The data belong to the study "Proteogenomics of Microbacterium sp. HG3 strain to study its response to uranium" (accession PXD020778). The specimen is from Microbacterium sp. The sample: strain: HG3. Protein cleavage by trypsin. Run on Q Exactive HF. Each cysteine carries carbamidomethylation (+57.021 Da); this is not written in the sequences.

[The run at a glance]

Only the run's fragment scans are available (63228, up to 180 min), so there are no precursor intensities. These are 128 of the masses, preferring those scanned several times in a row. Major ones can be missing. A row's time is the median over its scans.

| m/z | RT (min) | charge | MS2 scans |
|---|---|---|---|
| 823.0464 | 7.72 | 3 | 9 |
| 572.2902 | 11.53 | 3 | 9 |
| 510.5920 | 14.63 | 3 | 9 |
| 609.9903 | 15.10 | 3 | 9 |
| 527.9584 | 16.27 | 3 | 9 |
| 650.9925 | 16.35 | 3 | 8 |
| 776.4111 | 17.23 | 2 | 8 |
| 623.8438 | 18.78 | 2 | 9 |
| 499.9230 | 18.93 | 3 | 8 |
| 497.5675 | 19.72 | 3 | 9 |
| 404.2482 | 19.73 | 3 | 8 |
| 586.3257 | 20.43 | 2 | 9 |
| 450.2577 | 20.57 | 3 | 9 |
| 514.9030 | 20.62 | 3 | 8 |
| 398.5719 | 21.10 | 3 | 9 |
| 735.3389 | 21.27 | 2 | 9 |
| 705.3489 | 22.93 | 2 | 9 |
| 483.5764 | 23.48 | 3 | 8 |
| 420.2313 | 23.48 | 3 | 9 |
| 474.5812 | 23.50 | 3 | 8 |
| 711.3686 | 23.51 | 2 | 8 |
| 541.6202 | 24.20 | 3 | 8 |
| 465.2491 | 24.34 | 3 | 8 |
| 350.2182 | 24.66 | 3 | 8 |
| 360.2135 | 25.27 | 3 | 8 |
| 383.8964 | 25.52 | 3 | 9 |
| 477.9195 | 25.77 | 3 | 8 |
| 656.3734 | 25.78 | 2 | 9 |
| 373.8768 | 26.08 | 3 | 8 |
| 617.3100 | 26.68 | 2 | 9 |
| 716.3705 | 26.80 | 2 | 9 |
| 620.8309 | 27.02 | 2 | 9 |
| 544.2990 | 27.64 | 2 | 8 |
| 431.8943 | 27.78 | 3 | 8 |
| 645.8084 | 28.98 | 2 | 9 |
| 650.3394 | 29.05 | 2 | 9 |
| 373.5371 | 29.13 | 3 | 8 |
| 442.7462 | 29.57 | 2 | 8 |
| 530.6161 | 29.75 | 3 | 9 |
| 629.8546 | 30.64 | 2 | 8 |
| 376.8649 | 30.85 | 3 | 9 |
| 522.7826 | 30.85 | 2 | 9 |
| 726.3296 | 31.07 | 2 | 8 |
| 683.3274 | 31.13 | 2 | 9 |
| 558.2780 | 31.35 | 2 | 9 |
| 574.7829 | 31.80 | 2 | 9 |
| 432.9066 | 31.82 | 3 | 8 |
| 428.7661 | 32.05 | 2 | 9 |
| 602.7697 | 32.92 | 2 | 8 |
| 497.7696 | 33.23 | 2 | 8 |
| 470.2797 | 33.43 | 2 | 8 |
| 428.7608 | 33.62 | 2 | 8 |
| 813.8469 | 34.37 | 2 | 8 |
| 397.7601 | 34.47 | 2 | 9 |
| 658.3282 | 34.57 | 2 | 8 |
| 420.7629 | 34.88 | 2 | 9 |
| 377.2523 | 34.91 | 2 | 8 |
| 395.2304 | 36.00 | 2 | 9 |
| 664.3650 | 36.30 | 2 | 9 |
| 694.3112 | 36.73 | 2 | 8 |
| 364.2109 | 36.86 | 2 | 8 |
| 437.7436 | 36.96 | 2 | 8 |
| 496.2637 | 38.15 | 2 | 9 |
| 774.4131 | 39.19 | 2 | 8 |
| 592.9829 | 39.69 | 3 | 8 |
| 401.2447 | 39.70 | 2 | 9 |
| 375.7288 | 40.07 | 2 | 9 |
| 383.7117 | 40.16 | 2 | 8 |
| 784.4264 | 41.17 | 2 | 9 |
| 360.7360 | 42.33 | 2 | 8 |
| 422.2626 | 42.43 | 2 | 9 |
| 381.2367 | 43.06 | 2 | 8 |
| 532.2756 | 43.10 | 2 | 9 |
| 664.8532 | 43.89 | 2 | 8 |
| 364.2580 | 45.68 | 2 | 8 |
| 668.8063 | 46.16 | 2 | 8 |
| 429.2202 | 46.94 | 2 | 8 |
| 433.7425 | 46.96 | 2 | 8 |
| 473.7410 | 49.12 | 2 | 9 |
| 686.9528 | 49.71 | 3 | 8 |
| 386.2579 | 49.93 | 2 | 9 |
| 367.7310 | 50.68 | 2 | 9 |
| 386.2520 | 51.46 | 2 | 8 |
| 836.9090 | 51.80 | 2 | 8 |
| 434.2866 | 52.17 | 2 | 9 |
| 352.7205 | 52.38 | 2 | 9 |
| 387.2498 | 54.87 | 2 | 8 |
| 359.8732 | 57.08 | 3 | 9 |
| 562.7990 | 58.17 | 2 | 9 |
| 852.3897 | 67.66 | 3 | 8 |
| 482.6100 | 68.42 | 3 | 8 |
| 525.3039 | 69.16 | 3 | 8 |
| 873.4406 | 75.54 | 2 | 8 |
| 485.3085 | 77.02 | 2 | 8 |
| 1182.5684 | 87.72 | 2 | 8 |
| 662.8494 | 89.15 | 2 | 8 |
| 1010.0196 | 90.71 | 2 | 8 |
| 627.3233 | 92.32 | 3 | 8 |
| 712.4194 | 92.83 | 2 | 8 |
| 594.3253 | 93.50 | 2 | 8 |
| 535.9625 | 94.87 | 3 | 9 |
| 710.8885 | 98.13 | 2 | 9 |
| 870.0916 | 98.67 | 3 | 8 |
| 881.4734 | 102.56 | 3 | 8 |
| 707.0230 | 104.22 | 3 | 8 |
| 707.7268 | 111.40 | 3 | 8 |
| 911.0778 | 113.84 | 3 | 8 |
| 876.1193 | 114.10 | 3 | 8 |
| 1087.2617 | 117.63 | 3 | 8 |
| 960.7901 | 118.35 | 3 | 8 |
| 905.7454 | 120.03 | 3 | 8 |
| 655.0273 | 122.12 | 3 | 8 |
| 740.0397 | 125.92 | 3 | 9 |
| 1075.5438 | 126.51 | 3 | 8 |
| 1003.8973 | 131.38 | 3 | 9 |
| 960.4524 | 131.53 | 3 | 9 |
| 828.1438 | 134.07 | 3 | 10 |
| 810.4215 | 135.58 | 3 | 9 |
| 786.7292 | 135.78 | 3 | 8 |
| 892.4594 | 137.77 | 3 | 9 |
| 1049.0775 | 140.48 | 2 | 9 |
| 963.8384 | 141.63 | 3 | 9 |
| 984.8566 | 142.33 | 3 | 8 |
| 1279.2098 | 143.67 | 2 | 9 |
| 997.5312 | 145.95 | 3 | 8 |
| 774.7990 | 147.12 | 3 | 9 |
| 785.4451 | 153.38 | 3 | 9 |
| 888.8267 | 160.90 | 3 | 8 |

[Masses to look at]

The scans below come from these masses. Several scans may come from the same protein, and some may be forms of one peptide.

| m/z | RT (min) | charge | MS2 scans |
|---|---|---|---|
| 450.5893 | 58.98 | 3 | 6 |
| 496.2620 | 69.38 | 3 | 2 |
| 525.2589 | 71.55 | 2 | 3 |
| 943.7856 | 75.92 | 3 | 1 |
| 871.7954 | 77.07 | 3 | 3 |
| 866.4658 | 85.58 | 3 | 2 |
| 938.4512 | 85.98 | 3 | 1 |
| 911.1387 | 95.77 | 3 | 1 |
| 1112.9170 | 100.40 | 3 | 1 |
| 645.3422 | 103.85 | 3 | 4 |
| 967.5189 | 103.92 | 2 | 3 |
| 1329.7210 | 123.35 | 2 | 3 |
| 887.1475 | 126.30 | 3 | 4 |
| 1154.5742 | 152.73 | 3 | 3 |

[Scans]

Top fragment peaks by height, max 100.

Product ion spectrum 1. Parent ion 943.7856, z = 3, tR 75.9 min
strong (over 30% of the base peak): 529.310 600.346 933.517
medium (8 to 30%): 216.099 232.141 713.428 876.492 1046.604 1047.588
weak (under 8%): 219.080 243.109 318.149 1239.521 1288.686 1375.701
Peak assignments:
mz,ion
216.099,NT internal
219.080,M(+15.99)A internal
232.141,y2+
243.109,GGQ internal
318.149,VM(+15.99)A internal
529.310,y5+
600.346,y6+
713.428,y7+
876.492,y8+
933.517,y9+
1046.604,y10+
1239.521,b12+
1288.686,y13+
Proposed sequence: AAYDDADTVM(+15.99)AVNTSGGQIGYLAPTVGR
Posterior probability: 0.90
Alternative assignments: none close

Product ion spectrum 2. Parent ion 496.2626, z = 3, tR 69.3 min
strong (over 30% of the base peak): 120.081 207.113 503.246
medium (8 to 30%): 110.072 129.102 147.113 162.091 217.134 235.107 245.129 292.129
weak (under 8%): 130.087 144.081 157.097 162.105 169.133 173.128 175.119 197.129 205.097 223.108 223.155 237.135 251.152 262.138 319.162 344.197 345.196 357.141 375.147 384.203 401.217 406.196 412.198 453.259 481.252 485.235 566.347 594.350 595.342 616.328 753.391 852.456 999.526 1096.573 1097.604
Peak assignments:
mz,ion
110.072,H immonium
120.081,F immonium
129.102,y1-H2O+
130.087,y1-NH3+
147.113,y1+
157.097,GV internal
169.133,VP-CO internal
197.129,VP internal
205.097,FG internal
207.113,a2+
217.134,PF-CO internal
223.155,HI-CO internal
235.107,b2+
237.135,VH internal
245.129,PF internal
251.152,HI internal
262.138,y2+
292.129,b3+
319.162,y3+
344.197,VPF internal
357.141,PSGD internal
384.203,FVH internal
401.217,FGVP internal
406.196,y4+
481.252,PFVH internal
485.235,y5-H2O+
503.246,y5+
616.328,y6+
753.391,y7+
852.456,y8+
999.526,y9+
1096.573,y10+
Proposed sequence: SFGVPFVHIPSGDK
Posterior probability: 0.99
Alternative assignments: none close

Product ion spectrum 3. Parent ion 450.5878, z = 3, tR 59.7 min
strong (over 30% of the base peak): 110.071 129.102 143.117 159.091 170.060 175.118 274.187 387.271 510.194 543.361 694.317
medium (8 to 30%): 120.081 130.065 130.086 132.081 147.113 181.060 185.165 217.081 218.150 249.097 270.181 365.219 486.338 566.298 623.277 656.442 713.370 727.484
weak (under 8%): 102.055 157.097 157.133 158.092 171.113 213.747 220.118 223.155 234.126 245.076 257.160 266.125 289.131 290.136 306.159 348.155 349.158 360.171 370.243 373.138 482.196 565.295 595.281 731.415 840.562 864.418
Peak assignments:
mz,ion
102.055,E immonium
110.071,H immonium
129.102,GV-CO internal
143.117,LG-CO internal
157.097,GV internal
158.092,y1-NH3+
171.113,LG internal
175.118,y1+
217.081,a2+
245.076,b2+
257.160,y2-NH3+
266.125,QH internal
270.181,LGV internal
274.187,y2+
370.243,y3-NH3+
373.138,b3+
387.271,y3+
482.196,a4+
486.338,y4+
510.194,b4+
543.361,y5+
595.281,a5+
623.277,b5+
656.442,y6+
694.317,b6+
727.484,y7+
840.562,y8+
864.418,b8+
Proposed sequence: DEQHIALGVLVR
Posterior probability: 0.99
Alternative assignments: none close

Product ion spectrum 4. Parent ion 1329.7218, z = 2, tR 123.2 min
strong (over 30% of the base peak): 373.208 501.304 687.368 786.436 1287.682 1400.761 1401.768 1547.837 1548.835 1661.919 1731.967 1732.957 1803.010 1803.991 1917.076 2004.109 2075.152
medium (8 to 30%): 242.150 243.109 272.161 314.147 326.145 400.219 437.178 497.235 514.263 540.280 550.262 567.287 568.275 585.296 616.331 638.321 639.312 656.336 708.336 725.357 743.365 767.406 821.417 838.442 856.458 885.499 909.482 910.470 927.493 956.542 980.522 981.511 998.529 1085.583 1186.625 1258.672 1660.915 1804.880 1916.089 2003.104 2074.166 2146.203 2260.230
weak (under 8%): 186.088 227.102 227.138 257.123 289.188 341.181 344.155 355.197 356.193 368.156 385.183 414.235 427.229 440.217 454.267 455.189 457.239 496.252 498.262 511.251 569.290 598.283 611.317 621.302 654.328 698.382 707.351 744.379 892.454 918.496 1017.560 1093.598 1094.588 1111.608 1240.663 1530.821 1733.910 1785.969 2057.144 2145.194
Peak assignments:
mz,ion
186.088,NA internal
227.102,PE internal
242.150,LQ internal
243.109,QN internal
257.123,NAA internal
272.161,b3+
314.147,QNA internal
341.181,DKP internal
344.155,NAAS internal
355.197,y3-H2O+
356.193,LQN internal
373.208,y3+
385.183,QNAA internal
400.219,b4+
414.235,VADK internal
427.229,ALQN internal
496.252,b5-H2O+
497.235,b5-NH3+
501.304,y4+
514.263,b5+
567.287,b6-H2O+
568.275,b6-NH3+
585.296,b6+
616.331,y5+
638.321,b7-H2O+
639.312,b7-NH3+
656.336,b7+
687.368,y6+
725.357,b8-H2O+
743.365,b8+
786.436,y7+
838.442,b9-H2O+
856.458,b9+
885.499,y8+
909.482,b10-H2O+
910.470,b10-NH3+
927.493,b10+
956.542,y9+
980.522,b11-H2O+
981.511,b11-NH3+
998.529,b11+
1085.583,y10+
1093.598,b12-H2O+
1094.588,b12-NH3+
1111.608,b12+
1186.625,y11+
1240.663,b13-H2O+
1258.672,b13+
1287.682,y12+
1400.761,y13+
1401.768,y13+ isotope
1530.821,y14-NH3+
1547.837,y14+
1548.835,y14+ isotope
1660.915,y15+
1731.967,y16+
1732.957,y16+ isotope
1785.969,y17-NH3+
1803.010,y17+
1916.089,y18+
2003.104,y19+
2057.144,y20-NH3+
2074.166,y20+
2145.194,y21+
2146.203,y21+ isotope
Proposed sequence: SALQNAASIAALFLTTEAVVADKPEK
Posterior probability: 0.99
Alternative assignments: none close

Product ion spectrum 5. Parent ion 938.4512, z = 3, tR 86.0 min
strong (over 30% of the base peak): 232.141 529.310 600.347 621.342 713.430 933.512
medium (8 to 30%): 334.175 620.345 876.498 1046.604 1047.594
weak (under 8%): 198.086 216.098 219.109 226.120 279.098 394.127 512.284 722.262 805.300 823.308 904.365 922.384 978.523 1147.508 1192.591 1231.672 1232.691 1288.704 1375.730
Relative to scan 1, this peptide measures about 16.00 Da lighter. Shared peaks include scan 1's y2+, y5+, y6+, y7+, y8+, y9+, y10+ and y13+.
Peak assignments:
mz,ion
198.086,NT-H2O internal
216.098,NT internal
232.141,y2+
279.098,YD internal
334.175,IGY internal
394.127,YDD internal
512.284,y5-NH3+
529.310,y5+
600.347,y6+
713.430,y7+
722.262,b7+
805.300,b8-H2O+
823.308,b8+
876.498,y8+
904.365,b9-H2O+
922.384,b9+
933.512,y9+
1046.604,y10+
1231.672,y12+
1288.704,y13+
1375.730,y14+
Proposed sequence: AAYDDADTVMAVNTSGGQIGYLAPTVGR
Posterior probability: 0.90
Alternative assignments: none close

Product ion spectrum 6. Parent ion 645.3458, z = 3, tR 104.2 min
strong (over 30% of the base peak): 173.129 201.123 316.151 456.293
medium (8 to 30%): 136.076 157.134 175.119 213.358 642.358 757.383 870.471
Peak assignments:
mz,ion
173.129,a2+
175.119,y1+
201.123,b2+
316.151,b3+
456.293,y4+
642.358,y6+
757.383,y7+
870.471,y8+
Proposed sequence: TVDVPPELAAALDADPALR
Posterior probability: 0.90
Alternative assignments: none close

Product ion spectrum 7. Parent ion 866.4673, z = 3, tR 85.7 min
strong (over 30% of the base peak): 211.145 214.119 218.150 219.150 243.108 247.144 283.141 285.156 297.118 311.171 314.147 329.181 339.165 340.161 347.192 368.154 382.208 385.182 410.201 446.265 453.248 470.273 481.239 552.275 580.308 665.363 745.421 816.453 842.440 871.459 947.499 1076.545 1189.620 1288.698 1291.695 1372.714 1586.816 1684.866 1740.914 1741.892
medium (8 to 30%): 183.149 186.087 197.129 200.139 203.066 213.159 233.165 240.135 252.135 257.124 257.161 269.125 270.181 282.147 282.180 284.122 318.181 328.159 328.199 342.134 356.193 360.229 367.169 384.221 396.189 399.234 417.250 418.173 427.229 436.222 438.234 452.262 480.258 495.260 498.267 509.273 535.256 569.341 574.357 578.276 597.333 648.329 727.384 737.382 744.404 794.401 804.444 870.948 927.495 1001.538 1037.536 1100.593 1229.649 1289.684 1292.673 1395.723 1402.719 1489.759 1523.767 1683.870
Peak assignments:
mz,ion
186.087,AN internal
200.139,y2-H2O+
213.159,IV internal
214.119,b3+
218.150,y2+
219.150,VF-CO internal
243.108,ANG internal
247.144,VF internal
252.135,GPP internal
257.124,AAN internal
270.181,GIV internal
282.147,PPS internal
285.156,NGI internal
314.147,AANG internal
318.181,FIG internal
328.159,b4+
329.181,y3-H2O+
339.165,GPPS internal
347.192,y3+
356.193,ANGI internal
360.229,IVF internal
367.169,b5-H2O+
368.154,b5-NH3+
384.221,NGIV internal
385.182,b5+
396.189,PPSN internal
399.234,GNKV internal
417.250,GIVF internal
446.265,y4+
470.273,a6+
480.258,b6-H2O+
481.239,b6-NH3+
495.260,PPSNV internal
498.267,b6+
569.341,a7+
574.357,y5+
580.308,b7-NH3+
597.333,b7+
727.384,b8-NH3+
744.404,b8+
745.421,y7+
816.453,y8+
842.440,y16++
870.948,y17++
927.495,y18++
947.499,y9+
1076.545,y10+
1189.620,y11+
1288.698,y12+
1291.695,b14-H2O+
1292.673,b14-NH3+
1402.719,y13+
1489.759,y14+
1586.816,y15+
1683.870,y16+
1684.866,y16+ isotope
1740.914,y17+
Proposed sequence: AAANGIVFIGPPSNVLEMAGNKVEAK
Posterior probability: 0.99
Alternative assignments: none close

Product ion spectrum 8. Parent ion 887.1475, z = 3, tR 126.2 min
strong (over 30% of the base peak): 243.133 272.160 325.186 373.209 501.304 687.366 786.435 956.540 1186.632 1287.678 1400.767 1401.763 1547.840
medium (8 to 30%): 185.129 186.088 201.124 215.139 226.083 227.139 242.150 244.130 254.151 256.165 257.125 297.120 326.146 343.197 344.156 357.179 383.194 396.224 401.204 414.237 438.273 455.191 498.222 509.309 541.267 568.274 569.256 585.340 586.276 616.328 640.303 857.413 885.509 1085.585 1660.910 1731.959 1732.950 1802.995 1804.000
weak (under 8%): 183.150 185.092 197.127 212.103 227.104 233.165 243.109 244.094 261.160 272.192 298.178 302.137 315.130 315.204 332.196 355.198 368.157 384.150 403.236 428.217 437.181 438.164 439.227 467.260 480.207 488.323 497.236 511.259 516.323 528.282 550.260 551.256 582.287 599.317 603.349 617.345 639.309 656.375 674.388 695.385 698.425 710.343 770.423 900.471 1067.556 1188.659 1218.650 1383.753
Relative to scan 4, this peptide measures about 0.99 Da heavier. The peaks in common include scan 4's y10+, y11+, y12+, y13+, y14+, y15+, y16+ and y17+. Shifted by that mass: that scan's b4+ to 401.204, b6+ to 586.276.
Peak assignments:
mz,ion
185.129,AL internal
186.088,NA internal
197.127,LT-H2O internal
201.124,SI internal
215.139,LT internal
227.104,PE internal
233.165,LF-CO internal
242.150,y4-H2O++
243.133,LQ(+0.98) internal
244.094,Q(+0.98)N internal
244.130,DK internal
254.151,b3-H2O+
256.165,IAA internal
257.125,NAA internal
261.160,LF internal
272.160,b3+
302.137,TEA internal
315.130,Q(+0.98)NA internal
332.196,ALF internal
343.197,AASI internal
344.156,NAAS internal
355.198,y3-H2O+
357.179,LQ(+0.98)N internal
373.209,y3+
383.194,b4-H2O+
401.204,b4+
403.236,AALF internal
414.237,VADK internal
428.217,ALQ(+0.98)N internal
497.236,b5-H2O+
498.222,b5-NH3+
501.304,y4+
568.274,b6-H2O+
569.256,b6-NH3+
586.276,b6+
616.328,y5+
639.309,b7-H2O+
640.303,b7-NH3+
687.366,y6+
786.435,y7+
885.509,y8+
956.540,y9+
1085.585,y10+
1186.632,y11+
1287.678,y12+
1383.753,y13-NH3+
1400.767,y13+
1401.763,y13+ isotope
1547.840,y14+
1660.910,y15+
1731.959,y16+
1732.950,y16+ isotope
1802.995,y17+
Proposed sequence: SALQ(+0.98)NAASIAALFLTTEAVVADKPEK
Posterior probability: 0.98
Alternative assignments: none close

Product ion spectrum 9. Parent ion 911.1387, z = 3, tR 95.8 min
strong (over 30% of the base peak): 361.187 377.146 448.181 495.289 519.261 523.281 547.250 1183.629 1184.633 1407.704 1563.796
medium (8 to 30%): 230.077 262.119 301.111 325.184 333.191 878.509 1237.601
Peak assignments:
mz,ion
230.077,DGG internal
262.119,GGF internal
301.111,b4+
325.184,GPGL internal
361.187,GGFV internal
377.146,DGGF internal
448.181,b5+
495.289,PGLGVA internal
523.281,PTGPGL internal
547.250,b6+
878.509,y7+
1237.601,y10+
1407.704,y12+
1563.796,y14+
Proposed sequence: ADGGFVVPTGPGLGVAVDEDAIKEYVR
Posterior probability: 0.90
Alternative assignments: none close

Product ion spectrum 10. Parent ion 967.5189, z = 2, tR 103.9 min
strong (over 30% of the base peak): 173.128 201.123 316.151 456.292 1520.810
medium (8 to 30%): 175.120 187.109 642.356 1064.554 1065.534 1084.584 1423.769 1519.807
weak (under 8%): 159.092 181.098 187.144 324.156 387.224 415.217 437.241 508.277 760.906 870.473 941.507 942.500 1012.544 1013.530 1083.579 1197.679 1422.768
Same neutral mass as scan 6, in a different charge state and at about the same time. Recurring here: scan 6's b2+, b3+, y1+, y4+, y6+ and y8+.
Peak assignments:
mz,ion
173.128,a2+
175.120,y1+
201.123,b2+
316.151,b3+
324.156,PPE internal
387.224,a4+
415.217,b4+
437.241,PPEL internal
456.292,y4+
508.277,PPELA internal
642.356,y6+
870.473,y8+
941.507,y9+
1012.544,y10+
1064.554,b11+
1083.579,y11+
1422.768,y14+
1519.807,y15+
Proposed sequence: TVDVPPELAAALDADPALR
Posterior probability: 0.99
Alternative assignments: none close

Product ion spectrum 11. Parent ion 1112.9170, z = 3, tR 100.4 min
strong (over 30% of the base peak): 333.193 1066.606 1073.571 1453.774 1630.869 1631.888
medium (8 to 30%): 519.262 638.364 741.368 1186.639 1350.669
Peak assignments:
mz,ion
333.193,y2+
519.262,y4+
638.364,b6+
1066.606,b10+
1073.571,y10+
1186.639,y11+
1453.774,b14+
1630.869,y15+
Proposed sequence: RGVPIDIVTDQTSAHDPLAYLPLGTSVADWK isolated at M+1
Posterior probability: 0.90
Alternative assignments: none close

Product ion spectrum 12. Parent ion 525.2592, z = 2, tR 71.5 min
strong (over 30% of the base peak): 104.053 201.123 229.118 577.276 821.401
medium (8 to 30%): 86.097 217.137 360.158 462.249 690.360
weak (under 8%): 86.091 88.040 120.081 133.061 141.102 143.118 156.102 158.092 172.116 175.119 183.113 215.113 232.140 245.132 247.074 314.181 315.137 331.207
Peak assignments:
mz,ion
86.097,L/I immonium
88.040,a1+
104.053,M immonium
158.092,y1-NH3+
175.119,y1+
201.123,a2+
215.113,y2-NH3+
217.137,IM-CO internal
229.118,b2+
232.140,y2+
245.132,IM internal
247.074,DM internal
314.181,y3-NH3+
331.207,y3+
360.158,b3+
462.249,y4+
577.276,y5+
690.360,y6+
821.401,y7+
Proposed sequence: DIMIDMVGR
Posterior probability: 0.85
Alternative assignments: DLMLDMVGR, 0.10

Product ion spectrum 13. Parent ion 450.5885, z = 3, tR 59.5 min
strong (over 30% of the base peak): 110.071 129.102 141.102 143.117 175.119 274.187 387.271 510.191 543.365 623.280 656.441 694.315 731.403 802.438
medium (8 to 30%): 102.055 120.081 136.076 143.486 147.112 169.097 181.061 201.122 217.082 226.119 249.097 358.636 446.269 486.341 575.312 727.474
Same precursor as scan 3 and at about the same time. Shared peaks include that scan's b6+, y1+, y2+, y3+, y4+, y5+, y6+ and y7+.
Peak assignments:
mz,ion
102.055,E immonium
110.071,H immonium
175.119,y1+
217.082,a2+
274.187,y2+
387.271,y3+
486.341,y4+
510.191,b4+
543.365,y5+
623.280,b5+
656.441,y6+
694.315,b6+
727.474,y7+
Proposed sequence: DEQHIALGVLVR
Posterior probability: 0.99
Alternative assignments: none close

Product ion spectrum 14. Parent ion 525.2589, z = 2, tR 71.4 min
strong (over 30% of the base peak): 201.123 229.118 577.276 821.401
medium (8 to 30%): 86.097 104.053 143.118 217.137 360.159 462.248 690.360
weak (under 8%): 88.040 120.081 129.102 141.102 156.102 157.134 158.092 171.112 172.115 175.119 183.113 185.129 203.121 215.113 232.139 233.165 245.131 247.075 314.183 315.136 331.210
Same precursor as scan 12 and at about the same time. The peaks in common include that scan's b3+, y1+, y2+, y3+, y4+, y5+, y6+ and y7+.
Peak assignments:
mz,ion
86.097,L/I immonium
88.040,a1+
104.053,M immonium
158.092,y1-NH3+
175.119,y1+
201.123,a2+
215.113,y2-NH3+
217.137,IM-CO internal
229.118,b2+
232.139,y2+
245.131,IM internal
247.075,DM internal
314.183,y3-NH3+
331.210,y3+
360.159,b3+
462.248,y4+
577.276,y5+
690.360,y6+
821.401,y7+
Proposed sequence: DIMIDMVGR
Posterior probability: 0.85
Alternative assignments: DLMLDMVGR, 0.10

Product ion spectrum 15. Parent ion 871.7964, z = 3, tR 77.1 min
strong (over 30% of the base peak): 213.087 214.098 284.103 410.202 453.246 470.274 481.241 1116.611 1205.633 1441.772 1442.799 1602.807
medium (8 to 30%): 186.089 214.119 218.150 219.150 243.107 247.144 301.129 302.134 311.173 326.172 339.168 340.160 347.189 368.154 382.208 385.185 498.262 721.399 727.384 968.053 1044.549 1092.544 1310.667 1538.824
Against scan 7, this peptide measures about 15.99 Da heavier. Recurring here: scan 7's b3+, b5+, b6+, y2+ and y3+. Shifted by that mass: that scan's y10+ to 1092.544, y11+ to 1205.633, y15+ to 1602.807.
Peak assignments:
mz,ion
214.119,b3+
218.150,y2+
243.107,ANG internal
339.168,GPPS internal
347.189,y3+
368.154,b5-NH3+
385.185,b5+
470.274,a6+
481.241,b6-NH3+
498.262,b6+
727.384,b8-NH3+
1092.544,y10+
1205.633,y11+
1441.772,y14-CH4SO+
1538.824,y15-CH4SO+
1602.807,y15+
Proposed sequence: AAANGIVFIGPPSNVLEM(+15.99)AGNKVEAK
Posterior probability: 0.90
Alternative assignments: none close

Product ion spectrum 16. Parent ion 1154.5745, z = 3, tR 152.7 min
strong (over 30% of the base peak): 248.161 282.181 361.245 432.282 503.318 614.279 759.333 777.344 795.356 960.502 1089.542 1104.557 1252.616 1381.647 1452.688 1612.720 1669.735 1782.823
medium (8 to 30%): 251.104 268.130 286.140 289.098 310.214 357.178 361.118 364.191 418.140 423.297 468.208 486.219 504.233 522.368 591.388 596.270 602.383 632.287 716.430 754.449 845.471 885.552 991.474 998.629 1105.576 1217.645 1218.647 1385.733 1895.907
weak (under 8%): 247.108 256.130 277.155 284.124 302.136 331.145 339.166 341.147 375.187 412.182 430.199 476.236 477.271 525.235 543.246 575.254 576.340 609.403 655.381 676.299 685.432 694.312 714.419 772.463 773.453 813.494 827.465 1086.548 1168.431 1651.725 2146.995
Peak assignments:
mz,ion
248.161,y2+
251.104,SY internal
277.155,YL internal
284.124,TAE-H2O internal
286.140,b3-H2O+
289.098,GCA internal
302.136,TAE internal
310.214,PVL internal
331.145,IGC internal
357.178,b4-H2O+
361.118,CAE internal
361.245,y3+
375.187,b4+
418.140,GCAE internal
423.297,PVLL internal
432.282,y4+
476.236,a5+
477.271,SYLI internal
486.219,b5-H2O+
503.318,y5+
504.233,b5+
522.368,PVLLV internal
543.246,b6-H2O+
602.383,y6+
614.279,b7-H2O+
632.287,b7+
716.430,y7+
777.344,b8-H2O+
795.356,b8+
827.465,y8-H2O+
845.471,y8+
960.502,y9+
991.474,b10+
1086.548,b11-H2O+
1089.542,y10+
1104.557,b11+
1217.645,b12+
1218.647,b12+ isotope
1252.616,y11+
1381.647,y12+
1385.733,b14-H2O+
1452.688,y13+
1612.720,y14+
1651.725,y15-H2O+
1669.735,y15+
1782.823,y16+
1895.907,y17+
Proposed sequence: TTTAEGAYPVLLVSYLIGCAEYEDENVAALTK
Posterior probability: 0.99
Alternative assignments: none close

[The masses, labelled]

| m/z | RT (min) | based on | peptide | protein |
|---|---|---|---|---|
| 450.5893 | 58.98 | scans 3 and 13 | DEQHIALGVLVR | - |
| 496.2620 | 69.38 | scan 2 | SFGVPFVHIPSGDK | purU |
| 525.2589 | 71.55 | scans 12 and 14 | DIMIDMVGR | - |
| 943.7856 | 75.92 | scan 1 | AAYDDADTVM(+15.99)AVNTSGGQIGYLAPTVGR | - |
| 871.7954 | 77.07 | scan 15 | AAANGIVFIGPPSNVLEM(+15.99)AGNKVEAK | - |
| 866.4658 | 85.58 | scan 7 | AAANGIVFIGPPSNVLEMAGNKVEAK | - |
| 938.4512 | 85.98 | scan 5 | AAYDDADTVMAVNTSGGQIGYLAPTVGR | - |
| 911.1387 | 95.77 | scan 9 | ADGGFVVPTGPGLGVAVDEDAIKEYVR | - |
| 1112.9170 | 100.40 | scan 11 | RGVPIDIVTDQTSAHDPLAYLPLGTSVADWK isolated at M+1 | - |
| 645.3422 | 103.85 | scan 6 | TVDVPPELAAALDADPALR | - |
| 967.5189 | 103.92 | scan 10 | TVDVPPELAAALDADPALR | - |
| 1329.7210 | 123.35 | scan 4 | SALQNAASIAALFLTTEAVVADKPEK | - |
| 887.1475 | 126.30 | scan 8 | SALQ(+0.98)NAASIAALFLTTEAVVADKPEK | - |
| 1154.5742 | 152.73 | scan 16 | TTTAEGAYPVLLVSYLIGCAEYEDENVAALTK | - |